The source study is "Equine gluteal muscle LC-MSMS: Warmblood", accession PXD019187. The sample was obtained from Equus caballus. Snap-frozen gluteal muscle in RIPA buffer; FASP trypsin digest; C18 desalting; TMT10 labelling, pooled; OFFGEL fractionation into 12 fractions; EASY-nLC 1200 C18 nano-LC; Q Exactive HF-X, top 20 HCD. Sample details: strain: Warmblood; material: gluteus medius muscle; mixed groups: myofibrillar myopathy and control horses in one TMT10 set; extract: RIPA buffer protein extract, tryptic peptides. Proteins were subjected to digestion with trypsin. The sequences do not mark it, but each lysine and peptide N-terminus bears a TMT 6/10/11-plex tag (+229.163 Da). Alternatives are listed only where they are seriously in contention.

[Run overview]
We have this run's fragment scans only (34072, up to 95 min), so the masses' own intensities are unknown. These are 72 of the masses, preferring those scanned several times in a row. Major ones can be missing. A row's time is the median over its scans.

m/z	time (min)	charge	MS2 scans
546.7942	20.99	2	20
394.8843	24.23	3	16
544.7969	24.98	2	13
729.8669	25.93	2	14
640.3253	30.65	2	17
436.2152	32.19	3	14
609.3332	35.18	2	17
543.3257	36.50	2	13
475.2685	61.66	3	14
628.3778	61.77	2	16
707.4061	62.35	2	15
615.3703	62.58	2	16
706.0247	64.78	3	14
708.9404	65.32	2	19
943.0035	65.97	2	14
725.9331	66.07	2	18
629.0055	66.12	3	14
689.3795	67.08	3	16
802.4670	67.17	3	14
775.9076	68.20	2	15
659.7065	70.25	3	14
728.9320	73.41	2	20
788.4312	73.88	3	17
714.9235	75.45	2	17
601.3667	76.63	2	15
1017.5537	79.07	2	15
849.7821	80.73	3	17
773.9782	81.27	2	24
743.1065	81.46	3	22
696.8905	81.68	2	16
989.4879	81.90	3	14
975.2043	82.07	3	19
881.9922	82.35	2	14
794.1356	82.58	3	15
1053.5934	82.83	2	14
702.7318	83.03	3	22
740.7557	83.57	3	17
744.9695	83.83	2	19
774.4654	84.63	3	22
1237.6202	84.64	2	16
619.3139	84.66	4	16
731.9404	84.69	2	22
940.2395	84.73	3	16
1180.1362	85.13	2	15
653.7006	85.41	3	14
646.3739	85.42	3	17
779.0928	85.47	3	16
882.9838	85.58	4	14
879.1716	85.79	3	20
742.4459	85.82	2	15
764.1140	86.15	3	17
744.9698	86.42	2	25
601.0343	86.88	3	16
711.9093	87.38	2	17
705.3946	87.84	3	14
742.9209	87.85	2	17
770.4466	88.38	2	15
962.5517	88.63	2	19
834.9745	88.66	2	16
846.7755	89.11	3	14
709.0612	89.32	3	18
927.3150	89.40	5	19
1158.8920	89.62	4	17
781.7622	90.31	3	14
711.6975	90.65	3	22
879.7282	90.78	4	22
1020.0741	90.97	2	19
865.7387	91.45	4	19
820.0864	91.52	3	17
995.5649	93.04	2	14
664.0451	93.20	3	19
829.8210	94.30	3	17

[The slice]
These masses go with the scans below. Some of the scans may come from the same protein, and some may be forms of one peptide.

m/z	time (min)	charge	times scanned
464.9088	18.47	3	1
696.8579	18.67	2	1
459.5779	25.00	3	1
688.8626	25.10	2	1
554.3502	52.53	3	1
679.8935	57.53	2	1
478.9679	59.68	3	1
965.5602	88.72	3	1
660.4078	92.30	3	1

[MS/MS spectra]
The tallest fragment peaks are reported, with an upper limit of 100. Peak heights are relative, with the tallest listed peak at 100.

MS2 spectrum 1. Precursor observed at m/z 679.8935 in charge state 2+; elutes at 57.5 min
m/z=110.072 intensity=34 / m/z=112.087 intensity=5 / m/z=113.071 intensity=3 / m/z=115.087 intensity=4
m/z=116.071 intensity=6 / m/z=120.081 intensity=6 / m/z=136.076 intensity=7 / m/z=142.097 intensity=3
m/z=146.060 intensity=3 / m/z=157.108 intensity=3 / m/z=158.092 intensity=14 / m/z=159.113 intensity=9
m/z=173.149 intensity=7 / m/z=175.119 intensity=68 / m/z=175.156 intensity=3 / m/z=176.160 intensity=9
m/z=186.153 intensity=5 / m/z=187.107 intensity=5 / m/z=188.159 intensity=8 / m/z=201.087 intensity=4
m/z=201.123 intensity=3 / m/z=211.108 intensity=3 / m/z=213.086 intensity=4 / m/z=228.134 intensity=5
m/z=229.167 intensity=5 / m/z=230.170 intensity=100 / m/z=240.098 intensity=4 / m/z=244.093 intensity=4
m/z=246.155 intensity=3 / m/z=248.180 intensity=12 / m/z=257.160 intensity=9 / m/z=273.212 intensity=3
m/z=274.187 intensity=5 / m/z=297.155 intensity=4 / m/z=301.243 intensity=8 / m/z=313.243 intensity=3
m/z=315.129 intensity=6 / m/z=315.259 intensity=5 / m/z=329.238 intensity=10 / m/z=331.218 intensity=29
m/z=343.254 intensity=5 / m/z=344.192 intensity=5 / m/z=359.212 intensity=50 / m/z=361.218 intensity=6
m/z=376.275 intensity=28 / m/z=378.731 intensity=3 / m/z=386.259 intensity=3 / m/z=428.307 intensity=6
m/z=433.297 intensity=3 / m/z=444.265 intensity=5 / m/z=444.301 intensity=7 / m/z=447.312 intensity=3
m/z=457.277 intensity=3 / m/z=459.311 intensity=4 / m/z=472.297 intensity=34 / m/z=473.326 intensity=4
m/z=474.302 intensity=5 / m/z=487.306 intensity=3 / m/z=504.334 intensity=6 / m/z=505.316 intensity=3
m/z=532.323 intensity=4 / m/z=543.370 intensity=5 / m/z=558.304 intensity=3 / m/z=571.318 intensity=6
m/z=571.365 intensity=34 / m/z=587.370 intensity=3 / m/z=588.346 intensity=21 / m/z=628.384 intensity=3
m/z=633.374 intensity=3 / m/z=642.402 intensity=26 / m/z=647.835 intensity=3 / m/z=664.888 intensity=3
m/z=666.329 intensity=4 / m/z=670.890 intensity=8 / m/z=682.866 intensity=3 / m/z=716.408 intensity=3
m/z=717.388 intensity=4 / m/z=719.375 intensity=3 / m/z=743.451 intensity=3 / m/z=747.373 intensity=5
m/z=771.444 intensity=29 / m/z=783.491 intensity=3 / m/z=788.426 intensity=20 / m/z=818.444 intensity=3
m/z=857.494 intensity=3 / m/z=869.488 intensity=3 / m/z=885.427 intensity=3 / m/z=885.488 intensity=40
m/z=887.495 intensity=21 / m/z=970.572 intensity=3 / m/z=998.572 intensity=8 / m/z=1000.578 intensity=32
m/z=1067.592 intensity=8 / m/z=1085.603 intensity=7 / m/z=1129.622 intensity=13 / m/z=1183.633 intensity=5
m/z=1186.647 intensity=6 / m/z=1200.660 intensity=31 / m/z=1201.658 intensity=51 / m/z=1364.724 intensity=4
Rank 1: ELVAENLSVR
Probability: 0.99
Peak annotations:
175.119 y1
274.187 y2
361.218 y3
474.302 y4
588.346 y5
717.388 y6
788.426 y7
887.495 y8
1000.578 y9
359.212 b1
472.297 b2
571.365 b3
642.402 b4
771.444 b5
885.488 b6
998.572 b7
1085.603 b8
157.108 y1-18
158.092 y1-17
257.160 y2-17
344.192 y3-17
457.277 y4-17
571.318 y5-17
869.488 y8-18
1067.592 b8-18
331.218 a1
444.301 a2
543.370 a3
743.451 a5
857.494 a6
970.572 a7
670.890 parent-18^2
159.113 internal-SV-28
187.107 internal-SV
201.087 internal-AE
201.123 internal-LS
228.134 internal-NL
244.093 internal-EN
315.129 internal-AEN
112.087 R-17 immonium
230.170 cleaved tag

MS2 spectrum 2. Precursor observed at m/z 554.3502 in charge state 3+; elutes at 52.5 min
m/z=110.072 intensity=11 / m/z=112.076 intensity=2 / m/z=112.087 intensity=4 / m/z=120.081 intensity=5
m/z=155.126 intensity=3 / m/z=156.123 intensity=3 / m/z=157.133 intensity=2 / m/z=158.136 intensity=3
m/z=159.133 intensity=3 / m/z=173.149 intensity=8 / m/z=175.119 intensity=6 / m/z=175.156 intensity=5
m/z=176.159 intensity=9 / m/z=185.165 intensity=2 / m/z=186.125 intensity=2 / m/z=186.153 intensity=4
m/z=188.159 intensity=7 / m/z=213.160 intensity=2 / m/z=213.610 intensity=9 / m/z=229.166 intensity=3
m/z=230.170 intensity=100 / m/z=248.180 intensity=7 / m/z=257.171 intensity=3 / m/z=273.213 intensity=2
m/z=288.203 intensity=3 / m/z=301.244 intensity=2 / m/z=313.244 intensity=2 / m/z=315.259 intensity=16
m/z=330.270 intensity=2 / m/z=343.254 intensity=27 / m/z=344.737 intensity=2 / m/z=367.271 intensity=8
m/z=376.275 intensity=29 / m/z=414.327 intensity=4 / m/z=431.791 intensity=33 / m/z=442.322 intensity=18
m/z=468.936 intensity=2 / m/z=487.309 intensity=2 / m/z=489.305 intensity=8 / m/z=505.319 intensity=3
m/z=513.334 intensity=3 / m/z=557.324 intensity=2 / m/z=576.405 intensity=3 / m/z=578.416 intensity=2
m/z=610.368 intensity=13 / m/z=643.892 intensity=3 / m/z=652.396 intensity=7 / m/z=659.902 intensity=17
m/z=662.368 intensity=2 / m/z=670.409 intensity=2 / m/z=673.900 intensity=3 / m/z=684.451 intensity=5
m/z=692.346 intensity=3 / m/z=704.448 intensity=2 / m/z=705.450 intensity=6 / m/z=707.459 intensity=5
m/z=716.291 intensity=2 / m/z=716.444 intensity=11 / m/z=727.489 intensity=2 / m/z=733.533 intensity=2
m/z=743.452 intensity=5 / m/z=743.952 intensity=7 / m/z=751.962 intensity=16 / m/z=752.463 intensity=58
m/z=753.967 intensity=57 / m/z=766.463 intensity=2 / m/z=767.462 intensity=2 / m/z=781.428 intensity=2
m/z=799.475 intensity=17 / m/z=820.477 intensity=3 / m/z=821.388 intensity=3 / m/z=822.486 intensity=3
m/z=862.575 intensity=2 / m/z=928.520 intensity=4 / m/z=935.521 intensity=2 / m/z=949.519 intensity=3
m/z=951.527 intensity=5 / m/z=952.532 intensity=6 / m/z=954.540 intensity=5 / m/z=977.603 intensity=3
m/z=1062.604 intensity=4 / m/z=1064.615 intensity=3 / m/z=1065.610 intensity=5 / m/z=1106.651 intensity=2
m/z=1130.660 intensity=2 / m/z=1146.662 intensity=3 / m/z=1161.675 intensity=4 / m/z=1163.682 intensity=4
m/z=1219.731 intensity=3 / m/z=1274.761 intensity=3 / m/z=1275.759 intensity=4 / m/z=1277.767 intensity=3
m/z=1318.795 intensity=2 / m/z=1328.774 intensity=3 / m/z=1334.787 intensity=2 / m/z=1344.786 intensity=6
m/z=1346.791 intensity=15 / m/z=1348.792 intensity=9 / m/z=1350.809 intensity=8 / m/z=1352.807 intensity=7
Rank 1: LVLEDEKK
Probability: 0.99
Peak annotations:
376.275 y1
733.533 y2
367.271 y2^2
862.575 y3
431.791 y3^2
977.603 y4
489.305 y4^2
1106.651 y5
1219.731 y6
610.368 y6^2
1318.795 y7
659.902 y7^2
343.254 b1
442.322 b2
684.451 b4
799.475 b5
928.520 b6
315.259 a1
414.327 a2
230.170 cleaved tag

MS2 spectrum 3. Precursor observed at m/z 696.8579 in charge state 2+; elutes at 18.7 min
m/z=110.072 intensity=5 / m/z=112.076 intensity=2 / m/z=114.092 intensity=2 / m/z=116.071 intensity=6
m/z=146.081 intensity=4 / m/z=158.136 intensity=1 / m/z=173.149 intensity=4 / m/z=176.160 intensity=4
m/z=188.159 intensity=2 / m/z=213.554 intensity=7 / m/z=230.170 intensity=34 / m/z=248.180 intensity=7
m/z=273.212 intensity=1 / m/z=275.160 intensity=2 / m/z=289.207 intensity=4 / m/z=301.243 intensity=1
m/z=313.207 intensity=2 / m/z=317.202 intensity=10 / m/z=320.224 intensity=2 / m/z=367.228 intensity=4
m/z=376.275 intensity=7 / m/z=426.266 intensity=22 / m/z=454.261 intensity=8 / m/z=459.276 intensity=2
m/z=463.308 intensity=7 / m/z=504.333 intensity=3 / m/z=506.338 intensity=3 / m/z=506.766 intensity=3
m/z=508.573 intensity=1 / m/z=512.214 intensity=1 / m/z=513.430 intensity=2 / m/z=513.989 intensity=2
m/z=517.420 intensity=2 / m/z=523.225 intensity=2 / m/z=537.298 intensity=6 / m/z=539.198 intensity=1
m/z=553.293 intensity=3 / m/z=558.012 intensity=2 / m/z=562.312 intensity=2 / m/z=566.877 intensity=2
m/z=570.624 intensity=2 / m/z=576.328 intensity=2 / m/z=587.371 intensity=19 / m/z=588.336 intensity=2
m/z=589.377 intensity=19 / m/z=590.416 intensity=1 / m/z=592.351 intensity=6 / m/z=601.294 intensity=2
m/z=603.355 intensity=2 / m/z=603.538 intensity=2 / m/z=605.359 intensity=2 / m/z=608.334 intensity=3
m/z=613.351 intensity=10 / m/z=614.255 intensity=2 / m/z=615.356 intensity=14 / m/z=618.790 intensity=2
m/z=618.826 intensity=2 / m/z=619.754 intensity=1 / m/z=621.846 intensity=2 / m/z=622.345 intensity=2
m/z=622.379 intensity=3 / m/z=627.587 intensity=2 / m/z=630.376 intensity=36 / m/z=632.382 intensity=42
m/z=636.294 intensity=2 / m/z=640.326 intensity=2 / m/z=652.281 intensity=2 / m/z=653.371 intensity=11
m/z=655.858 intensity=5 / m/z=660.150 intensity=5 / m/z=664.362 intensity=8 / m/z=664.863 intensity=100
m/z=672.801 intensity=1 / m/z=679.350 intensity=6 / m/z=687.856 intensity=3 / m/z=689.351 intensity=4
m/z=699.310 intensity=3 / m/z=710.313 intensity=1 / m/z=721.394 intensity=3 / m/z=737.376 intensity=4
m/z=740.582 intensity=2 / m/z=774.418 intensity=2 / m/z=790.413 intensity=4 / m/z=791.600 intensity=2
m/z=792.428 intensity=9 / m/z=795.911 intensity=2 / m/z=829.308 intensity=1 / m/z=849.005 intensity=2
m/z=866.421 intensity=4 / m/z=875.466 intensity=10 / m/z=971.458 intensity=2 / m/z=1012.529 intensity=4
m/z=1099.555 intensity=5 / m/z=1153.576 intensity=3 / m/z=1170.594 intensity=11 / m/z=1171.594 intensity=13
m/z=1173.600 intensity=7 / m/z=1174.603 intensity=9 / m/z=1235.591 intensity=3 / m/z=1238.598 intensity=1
Rank 1: SHM[Oxidation]AEESK
Probability: 0.90
Peak annotations:
376.275 y1
463.308 y2
592.351 y3
721.394 y4
792.428 y5
317.202 b1
454.261 b2
601.294 b3
774.418 y5-18
875.466 y6-64
1012.529 y7-64
537.298 b3-64
608.334 b4-64
737.376 b5-64
866.421 b6-64
289.207 a1
426.266 a2
664.863 parent-64^2
687.856 parent-18^2
110.072 H immonium
230.170 cleaved tag

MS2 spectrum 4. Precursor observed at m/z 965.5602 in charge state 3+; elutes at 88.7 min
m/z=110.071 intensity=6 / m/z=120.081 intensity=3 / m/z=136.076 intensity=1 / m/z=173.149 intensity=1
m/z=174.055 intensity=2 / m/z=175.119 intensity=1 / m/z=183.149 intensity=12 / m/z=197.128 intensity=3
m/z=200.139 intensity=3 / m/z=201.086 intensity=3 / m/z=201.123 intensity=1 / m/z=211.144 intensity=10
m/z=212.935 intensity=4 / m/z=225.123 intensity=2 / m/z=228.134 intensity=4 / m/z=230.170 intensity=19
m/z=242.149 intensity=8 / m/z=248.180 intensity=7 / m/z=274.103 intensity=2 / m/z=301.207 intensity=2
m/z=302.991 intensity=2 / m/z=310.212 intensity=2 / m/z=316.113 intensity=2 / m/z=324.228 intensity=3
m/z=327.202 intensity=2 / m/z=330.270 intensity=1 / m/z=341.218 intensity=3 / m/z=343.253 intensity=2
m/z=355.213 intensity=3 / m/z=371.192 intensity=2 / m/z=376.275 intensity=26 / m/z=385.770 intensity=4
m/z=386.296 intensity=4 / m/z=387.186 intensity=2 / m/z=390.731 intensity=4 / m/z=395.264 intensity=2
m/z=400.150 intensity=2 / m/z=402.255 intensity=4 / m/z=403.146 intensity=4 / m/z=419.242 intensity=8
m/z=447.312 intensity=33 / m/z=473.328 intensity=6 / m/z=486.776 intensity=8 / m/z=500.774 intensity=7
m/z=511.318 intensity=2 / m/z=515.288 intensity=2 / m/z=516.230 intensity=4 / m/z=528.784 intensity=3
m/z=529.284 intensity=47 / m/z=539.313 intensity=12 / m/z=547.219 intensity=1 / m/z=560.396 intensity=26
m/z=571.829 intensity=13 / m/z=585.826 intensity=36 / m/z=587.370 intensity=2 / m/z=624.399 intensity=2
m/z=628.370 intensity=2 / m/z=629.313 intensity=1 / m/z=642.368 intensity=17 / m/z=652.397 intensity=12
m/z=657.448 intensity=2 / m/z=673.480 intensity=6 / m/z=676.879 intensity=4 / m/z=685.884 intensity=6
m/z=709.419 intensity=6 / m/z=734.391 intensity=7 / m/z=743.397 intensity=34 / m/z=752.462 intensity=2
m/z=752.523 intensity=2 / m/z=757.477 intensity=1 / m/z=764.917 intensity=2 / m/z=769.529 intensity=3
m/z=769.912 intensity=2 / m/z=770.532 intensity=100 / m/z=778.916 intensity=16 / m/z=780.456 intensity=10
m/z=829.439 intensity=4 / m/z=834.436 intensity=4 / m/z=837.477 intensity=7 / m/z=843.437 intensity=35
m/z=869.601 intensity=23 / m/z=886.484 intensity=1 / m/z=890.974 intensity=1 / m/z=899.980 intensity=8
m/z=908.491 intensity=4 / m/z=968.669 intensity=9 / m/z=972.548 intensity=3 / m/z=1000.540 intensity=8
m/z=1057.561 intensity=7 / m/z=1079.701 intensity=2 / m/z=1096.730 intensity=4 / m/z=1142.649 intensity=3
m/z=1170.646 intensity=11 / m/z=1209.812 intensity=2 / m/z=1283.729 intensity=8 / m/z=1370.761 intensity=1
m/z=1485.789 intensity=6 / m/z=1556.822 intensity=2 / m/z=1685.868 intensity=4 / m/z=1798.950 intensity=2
Rank 1: ATHLGAGYGLLSDAELQVVPIIAK
Probability: 0.99
Peak annotations:
376.275 y1
447.312 y2
560.396 y3
673.480 y4
770.532 y5
385.770 y5^2
869.601 y6
968.669 y7
1096.730 y8
1209.812 y9
301.207 b1
402.255 b2
539.313 b3
652.397 b4
709.419 b5
355.213 b5^2
780.456 b6
390.731 b6^2
837.477 b7
419.242 b7^2
1000.540 b8
500.774 b8^2
1057.561 b9
529.284 b9^2
1170.646 b10
585.826 b10^2
1283.729 b11
642.368 b11^2
1370.761 b12
685.884 b12^2
1485.789 b13
743.397 b13^2
1556.822 b14
778.916 b14^2
1685.868 b15
843.437 b15^2
1798.950 b16
899.980 b16^2
1079.701 y8-17
676.879 b12-18^2
734.391 b13-18^2
769.912 b14-18^2
834.436 b15-18^2
890.974 b16-18^2
511.318 a3
624.399 a4
752.462 a6
972.548 a8
1142.649 a10
183.149 internal-PI-28
197.128 internal-VP
200.139 internal-QV-28
201.086 internal-AE
201.123 internal-LS
211.144 internal-PI
228.134 internal-QV
242.149 internal-LQ
274.103 internal-SDA
310.212 internal-VPI
316.113 internal-DAE
324.228 internal-PII
327.202 internal-QVV
341.218 internal-LQV
371.192 internal-ELQ
387.186 internal-LSDA
395.264 internal-PIIA
403.146 internal-SDAE
110.071 H immonium
136.076 Y immonium
230.170 cleaved tag

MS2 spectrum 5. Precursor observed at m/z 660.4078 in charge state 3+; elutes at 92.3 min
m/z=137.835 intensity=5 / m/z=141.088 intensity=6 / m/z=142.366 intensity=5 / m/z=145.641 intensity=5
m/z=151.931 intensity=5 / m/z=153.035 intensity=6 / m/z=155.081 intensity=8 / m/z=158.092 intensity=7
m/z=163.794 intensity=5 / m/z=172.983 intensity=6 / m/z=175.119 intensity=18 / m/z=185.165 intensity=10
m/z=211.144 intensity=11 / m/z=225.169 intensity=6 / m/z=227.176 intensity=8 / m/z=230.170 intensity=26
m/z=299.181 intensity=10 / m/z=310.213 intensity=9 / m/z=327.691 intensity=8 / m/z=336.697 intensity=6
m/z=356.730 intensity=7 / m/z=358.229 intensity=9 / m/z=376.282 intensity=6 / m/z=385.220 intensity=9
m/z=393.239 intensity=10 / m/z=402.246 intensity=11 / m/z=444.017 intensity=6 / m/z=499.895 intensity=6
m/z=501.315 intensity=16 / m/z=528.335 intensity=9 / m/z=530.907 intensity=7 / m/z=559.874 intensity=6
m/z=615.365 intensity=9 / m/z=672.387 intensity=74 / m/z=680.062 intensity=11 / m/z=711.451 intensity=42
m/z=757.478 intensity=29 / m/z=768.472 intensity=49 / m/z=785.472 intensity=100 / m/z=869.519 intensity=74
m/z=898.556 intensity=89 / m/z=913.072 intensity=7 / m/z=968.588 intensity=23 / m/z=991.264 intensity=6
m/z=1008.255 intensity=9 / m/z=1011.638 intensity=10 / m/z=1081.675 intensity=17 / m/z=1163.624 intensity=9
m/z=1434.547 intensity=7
Rank 1: QLGSGLLLVTGPLVLNR
Probability: 0.99
Peak annotations:
175.119 y1
402.246 y3
501.315 y4
711.451 y6
768.472 y7
869.519 y8
968.588 y9
1081.675 y10
358.229 b1
528.335 b3
615.365 b4
672.387 b5
785.472 b6
898.556 b7
1011.638 b8
158.092 y1-17
385.220 y3-17
757.478 a6
155.081 internal-GP
211.144 internal-PL
227.176 internal-LL
310.213 internal-PLV
230.170 cleaved tag

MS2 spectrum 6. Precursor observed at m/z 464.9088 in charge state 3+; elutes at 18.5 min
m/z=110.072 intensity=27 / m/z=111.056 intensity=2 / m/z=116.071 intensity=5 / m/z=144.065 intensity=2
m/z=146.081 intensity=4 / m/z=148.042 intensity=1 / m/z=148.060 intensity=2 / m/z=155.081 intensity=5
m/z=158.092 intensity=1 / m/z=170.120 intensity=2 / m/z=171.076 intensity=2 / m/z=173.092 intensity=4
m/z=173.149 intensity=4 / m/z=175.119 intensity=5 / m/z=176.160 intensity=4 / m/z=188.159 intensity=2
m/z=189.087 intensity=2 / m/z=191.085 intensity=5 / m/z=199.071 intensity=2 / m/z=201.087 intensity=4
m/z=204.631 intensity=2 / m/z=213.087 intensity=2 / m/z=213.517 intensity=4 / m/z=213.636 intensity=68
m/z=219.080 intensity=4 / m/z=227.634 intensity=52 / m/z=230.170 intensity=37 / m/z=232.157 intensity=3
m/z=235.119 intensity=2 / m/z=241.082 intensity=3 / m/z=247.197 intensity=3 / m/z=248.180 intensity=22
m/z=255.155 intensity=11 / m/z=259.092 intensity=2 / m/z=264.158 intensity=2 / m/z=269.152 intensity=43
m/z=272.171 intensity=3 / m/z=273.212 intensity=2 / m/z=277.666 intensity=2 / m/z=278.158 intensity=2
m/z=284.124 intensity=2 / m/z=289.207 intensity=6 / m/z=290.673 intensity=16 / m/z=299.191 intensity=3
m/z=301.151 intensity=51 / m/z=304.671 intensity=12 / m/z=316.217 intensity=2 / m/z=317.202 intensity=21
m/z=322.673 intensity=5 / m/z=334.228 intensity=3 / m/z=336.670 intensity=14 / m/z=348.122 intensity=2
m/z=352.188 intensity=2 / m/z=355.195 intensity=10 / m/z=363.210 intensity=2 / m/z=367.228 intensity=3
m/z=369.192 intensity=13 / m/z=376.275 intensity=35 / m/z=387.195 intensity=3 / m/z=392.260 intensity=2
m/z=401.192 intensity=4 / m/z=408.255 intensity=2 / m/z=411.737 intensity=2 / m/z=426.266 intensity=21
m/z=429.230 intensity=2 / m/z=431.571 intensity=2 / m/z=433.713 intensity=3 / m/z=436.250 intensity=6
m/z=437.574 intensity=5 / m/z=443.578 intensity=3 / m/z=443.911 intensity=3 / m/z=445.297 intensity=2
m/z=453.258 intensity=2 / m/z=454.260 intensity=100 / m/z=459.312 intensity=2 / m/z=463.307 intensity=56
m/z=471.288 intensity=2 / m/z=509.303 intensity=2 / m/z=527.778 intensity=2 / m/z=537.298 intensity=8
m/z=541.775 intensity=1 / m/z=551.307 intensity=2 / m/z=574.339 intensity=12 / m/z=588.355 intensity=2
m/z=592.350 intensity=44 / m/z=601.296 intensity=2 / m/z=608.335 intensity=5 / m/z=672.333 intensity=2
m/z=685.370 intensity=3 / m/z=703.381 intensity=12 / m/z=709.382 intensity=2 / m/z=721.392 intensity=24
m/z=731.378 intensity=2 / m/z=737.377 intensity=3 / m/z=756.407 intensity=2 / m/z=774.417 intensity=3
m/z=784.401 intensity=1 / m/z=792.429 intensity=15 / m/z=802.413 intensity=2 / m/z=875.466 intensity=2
The same neutral mass as scan 3, in a different charge state and at about the same time. Shared peaks include scan 3's b1, b2, b3, y1, y2, y3, y4 and y5.
Rank 1: SHM[Oxidation]AEESK
Probability: 0.99
Peak annotations:
376.275 y1
463.307 y2
232.157 y2^2
592.350 y3
721.392 y4
792.429 y5
317.202 b1
454.260 b2
227.634 b2^2
601.296 b3
301.151 b3^2
672.333 b4
336.670 b4^2
401.192 b5^2
445.297 y2-18
574.339 y3-18
703.381 y4-18
774.417 y5-18
875.466 y6-64
436.250 b2-18
537.298 b3-64
608.335 b4-64
737.377 b5-64
289.207 a1
426.266 a2
443.578 parent-64^3
173.092 internal-AE-28
191.085 internal-M[Oxidation]A-28
201.087 internal-AE
219.080 internal-M[Oxidation]A
241.082 internal-EE-18
259.092 internal-EE
348.122 internal-M[Oxidation]AE
110.072 H immonium
230.170 cleaved tag
443.911 parent-64^3 13C

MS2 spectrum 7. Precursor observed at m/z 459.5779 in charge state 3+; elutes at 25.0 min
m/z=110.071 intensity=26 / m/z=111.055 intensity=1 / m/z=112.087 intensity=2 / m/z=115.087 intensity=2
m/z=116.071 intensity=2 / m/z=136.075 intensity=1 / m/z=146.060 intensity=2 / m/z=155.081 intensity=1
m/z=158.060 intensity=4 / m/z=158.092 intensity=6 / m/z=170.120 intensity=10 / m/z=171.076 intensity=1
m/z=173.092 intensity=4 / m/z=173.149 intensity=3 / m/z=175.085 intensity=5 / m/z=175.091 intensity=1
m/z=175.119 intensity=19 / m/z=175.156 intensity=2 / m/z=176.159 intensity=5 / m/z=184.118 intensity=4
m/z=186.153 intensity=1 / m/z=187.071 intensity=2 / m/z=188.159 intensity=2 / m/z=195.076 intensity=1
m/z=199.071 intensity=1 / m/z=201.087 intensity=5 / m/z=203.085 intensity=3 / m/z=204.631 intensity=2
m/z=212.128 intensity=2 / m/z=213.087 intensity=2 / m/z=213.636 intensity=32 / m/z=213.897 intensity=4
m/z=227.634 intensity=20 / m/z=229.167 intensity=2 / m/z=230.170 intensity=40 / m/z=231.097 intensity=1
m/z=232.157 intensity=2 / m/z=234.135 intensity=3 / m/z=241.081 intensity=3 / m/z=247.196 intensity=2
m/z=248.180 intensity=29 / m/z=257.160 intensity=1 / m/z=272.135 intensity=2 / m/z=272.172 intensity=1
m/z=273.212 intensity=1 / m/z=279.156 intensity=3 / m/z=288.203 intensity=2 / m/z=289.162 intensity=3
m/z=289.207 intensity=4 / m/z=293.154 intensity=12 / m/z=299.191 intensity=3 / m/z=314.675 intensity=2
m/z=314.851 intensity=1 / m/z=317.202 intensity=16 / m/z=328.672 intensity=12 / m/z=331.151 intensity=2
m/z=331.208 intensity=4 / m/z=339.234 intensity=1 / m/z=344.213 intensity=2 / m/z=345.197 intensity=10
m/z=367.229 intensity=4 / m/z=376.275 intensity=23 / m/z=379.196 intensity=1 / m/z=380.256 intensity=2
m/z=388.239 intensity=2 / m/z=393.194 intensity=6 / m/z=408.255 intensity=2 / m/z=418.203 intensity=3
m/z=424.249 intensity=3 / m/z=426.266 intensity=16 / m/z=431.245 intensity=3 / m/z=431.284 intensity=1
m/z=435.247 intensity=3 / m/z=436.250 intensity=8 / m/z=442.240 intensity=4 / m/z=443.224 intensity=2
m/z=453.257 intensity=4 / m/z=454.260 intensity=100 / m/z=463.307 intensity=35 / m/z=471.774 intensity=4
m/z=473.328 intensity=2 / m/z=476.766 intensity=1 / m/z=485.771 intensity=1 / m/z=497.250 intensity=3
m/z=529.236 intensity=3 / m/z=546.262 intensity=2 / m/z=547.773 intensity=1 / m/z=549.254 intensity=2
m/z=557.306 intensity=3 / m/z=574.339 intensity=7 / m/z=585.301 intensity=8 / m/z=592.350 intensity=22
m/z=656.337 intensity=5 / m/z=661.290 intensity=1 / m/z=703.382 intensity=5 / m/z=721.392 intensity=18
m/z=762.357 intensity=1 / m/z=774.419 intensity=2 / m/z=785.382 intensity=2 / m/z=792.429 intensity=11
Against scan 3, the neutral mass is about 15.99 Da lighter. The peaks in common include scan 3's b1, b2, y1, y2, y3, y4 and y5. Moved by the same mass: scan 3's b3 to 585.301.
Rank 1: SHMAEESK
Probability: 0.99
Peak annotations:
376.275 y1
463.307 y2
232.157 y2^2
592.350 y3
721.392 y4
792.429 y5
317.202 b1
454.260 b2
227.634 b2^2
585.301 b3
293.154 b3^2
656.337 b4
328.672 b4^2
785.382 b5
393.194 b5^2
574.339 y3-18
703.382 y4-18
774.419 y5-18
436.250 b2-18
289.207 a1
426.266 a2
557.306 a3
173.092 internal-AE-28
175.091 internal-MA-28
201.087 internal-AE
203.085 internal-MA
110.071 H immonium
230.170 cleaved tag

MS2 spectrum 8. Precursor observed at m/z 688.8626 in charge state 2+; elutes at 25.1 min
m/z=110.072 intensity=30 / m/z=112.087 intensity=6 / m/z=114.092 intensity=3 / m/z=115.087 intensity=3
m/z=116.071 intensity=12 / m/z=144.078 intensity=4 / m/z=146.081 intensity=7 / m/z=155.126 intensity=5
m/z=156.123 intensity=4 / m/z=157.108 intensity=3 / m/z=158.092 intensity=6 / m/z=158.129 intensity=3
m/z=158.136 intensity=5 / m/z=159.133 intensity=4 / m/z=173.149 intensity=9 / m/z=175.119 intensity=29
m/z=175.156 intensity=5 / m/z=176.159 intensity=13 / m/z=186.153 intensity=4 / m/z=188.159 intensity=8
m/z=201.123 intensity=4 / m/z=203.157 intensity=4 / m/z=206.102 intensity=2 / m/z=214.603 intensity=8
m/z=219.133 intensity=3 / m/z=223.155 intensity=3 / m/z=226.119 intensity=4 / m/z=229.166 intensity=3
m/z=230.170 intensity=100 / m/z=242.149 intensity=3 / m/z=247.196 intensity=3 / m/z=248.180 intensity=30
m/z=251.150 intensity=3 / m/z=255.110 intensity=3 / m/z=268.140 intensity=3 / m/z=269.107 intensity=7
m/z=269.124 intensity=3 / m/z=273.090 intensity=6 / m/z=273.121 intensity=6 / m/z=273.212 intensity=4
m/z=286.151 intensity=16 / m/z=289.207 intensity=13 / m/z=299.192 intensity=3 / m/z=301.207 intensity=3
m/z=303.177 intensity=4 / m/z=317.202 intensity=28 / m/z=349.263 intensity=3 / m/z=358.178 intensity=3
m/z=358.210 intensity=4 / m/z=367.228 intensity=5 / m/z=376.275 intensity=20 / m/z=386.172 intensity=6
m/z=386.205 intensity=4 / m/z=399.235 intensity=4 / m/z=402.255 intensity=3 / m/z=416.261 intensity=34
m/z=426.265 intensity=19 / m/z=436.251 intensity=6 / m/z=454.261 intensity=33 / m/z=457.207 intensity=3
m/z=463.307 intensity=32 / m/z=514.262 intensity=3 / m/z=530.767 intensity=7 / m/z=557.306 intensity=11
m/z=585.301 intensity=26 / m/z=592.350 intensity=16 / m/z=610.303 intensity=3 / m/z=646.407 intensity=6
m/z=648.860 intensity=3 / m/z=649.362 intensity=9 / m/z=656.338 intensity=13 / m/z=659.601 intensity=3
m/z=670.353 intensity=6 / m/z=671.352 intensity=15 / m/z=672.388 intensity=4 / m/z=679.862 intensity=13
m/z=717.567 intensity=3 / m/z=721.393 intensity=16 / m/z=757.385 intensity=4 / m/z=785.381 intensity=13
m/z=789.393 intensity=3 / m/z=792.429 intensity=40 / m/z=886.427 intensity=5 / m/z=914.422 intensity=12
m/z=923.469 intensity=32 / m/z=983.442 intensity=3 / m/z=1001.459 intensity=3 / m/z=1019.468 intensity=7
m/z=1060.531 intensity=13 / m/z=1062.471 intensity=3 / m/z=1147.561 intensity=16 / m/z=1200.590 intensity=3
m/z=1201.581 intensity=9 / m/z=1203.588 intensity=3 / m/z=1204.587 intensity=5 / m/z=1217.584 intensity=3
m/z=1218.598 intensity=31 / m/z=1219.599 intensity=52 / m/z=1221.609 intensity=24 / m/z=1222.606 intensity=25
The same neutral mass as scan 7, at another charge and at about the same time. Recurring here: that scan's b3, b4, b5, y1, y2, y3, y4 and y5.
Rank 1: SHMAEESK
Probability: 0.99
Peak annotations:
376.275 y1
463.307 y2
592.350 y3
721.393 y4
792.429 y5
923.469 y6
1060.531 y7
530.767 y7^2
317.202 b1
454.261 b2
585.301 b3
656.338 b4
785.381 b5
914.422 b6
1001.459 b7
436.251 b2-18
983.442 b7-18
289.207 a1
426.265 a2
557.306 a3
757.385 a5
886.427 a6
679.862 parent-18^2
110.072 H immonium
230.170 cleaved tag

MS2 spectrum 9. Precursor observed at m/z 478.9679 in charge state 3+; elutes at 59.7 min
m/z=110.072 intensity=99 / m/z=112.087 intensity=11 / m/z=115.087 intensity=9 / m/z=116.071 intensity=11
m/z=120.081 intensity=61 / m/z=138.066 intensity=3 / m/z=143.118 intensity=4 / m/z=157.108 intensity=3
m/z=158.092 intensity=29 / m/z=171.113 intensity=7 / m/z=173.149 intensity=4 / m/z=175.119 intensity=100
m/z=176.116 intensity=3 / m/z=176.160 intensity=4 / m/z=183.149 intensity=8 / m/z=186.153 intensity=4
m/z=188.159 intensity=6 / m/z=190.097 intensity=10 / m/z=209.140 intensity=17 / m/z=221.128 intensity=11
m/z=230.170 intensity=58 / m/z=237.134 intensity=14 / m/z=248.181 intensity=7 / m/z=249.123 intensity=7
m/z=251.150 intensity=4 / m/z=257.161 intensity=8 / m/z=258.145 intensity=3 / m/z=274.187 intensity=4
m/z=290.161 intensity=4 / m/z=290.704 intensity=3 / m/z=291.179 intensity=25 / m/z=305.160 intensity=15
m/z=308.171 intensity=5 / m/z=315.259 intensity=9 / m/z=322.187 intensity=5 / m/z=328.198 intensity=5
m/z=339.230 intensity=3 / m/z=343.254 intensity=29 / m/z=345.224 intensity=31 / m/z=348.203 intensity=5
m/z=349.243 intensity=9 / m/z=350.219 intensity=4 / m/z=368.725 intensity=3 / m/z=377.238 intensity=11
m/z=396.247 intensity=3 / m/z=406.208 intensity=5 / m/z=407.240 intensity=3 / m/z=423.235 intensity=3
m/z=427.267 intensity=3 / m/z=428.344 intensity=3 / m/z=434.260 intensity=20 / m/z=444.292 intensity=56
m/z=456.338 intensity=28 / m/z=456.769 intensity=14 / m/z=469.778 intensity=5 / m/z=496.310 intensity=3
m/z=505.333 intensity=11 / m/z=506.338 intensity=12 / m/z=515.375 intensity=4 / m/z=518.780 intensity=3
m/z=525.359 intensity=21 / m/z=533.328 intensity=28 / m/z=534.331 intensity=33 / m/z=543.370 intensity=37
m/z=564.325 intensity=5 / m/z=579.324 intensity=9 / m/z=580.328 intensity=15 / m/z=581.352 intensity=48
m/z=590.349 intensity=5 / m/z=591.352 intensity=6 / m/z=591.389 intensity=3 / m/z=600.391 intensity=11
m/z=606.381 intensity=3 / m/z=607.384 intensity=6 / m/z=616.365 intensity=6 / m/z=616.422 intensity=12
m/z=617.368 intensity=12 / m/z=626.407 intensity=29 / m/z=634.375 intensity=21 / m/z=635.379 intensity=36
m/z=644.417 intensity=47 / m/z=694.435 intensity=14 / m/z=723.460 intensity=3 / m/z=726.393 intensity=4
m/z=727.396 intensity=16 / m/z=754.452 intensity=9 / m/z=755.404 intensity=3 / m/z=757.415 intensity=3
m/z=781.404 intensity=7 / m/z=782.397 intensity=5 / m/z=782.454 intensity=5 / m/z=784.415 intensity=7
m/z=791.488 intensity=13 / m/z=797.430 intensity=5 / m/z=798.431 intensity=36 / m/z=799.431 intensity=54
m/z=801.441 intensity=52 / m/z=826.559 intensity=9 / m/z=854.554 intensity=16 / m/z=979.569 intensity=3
Rank 1: LLSTPLHVAVR
Probability: 0.99
Peak annotations:
175.119 y1
274.187 y2
345.224 y3
444.292 y4
581.352 y5
291.179 y5^2
694.435 y6
791.488 y7
396.247 y7^2
979.569 y9
343.254 b1
456.338 b2
543.370 b3
644.417 b4
854.554 b6
496.310 b7^2
157.108 y1-18
158.092 y1-17
257.161 y2-17
328.198 y3-17
427.267 y4-17
564.325 y5-17
525.359 b3-18
626.407 b4-18
723.460 b5-18
315.259 a1
428.344 a2
515.375 a3
616.422 a4
826.559 a6
143.118 internal-VA-28
171.113 internal-VA
209.140 internal-HV-28
237.134 internal-HV
251.150 internal-LH
308.171 internal-HVA
348.203 internal-PLH
350.219 internal-LHV
407.240 internal-HVAV
110.072 H immonium
112.087 R-17 immonium
230.170 cleaved tag

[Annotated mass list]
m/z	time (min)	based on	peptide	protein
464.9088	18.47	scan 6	SHM[Oxidation]AEESK	TRIP10
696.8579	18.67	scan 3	SHM[Oxidation]AEESK	TRIP10
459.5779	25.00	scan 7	SHMAEESK	TRIP10
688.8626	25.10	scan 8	SHMAEESK	TRIP10
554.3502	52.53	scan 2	LVLEDEKK	ANKRD2
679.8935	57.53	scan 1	ELVAENLSVR	TRIP10
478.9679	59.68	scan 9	LLSTPLHVAVR	ANKRD2
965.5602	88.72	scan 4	ATHLGAGYGLLSDAELQVVPIIAK	TRIP10
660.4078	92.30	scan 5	QLGSGLLLVTGPLVLNR	60S ribosomal protein L6 (A0A9L0TLM5)

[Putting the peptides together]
- Scans 1, 3, 4, 6, 7 and 8: 3 peptides of Thyroid hormone receptor interactor 10 (TRIP10, A0A3Q2HU88). These scans cover residues 88-97, 180-187 and 224-247 of its 602 residues.
- Scans 2 and 9: 2 peptides of Ankyrin repeat domain-containing protein 2 (ANKRD2, F6Y1S2). These scans cover residues 96-103 and 271-281 of its 385 residues.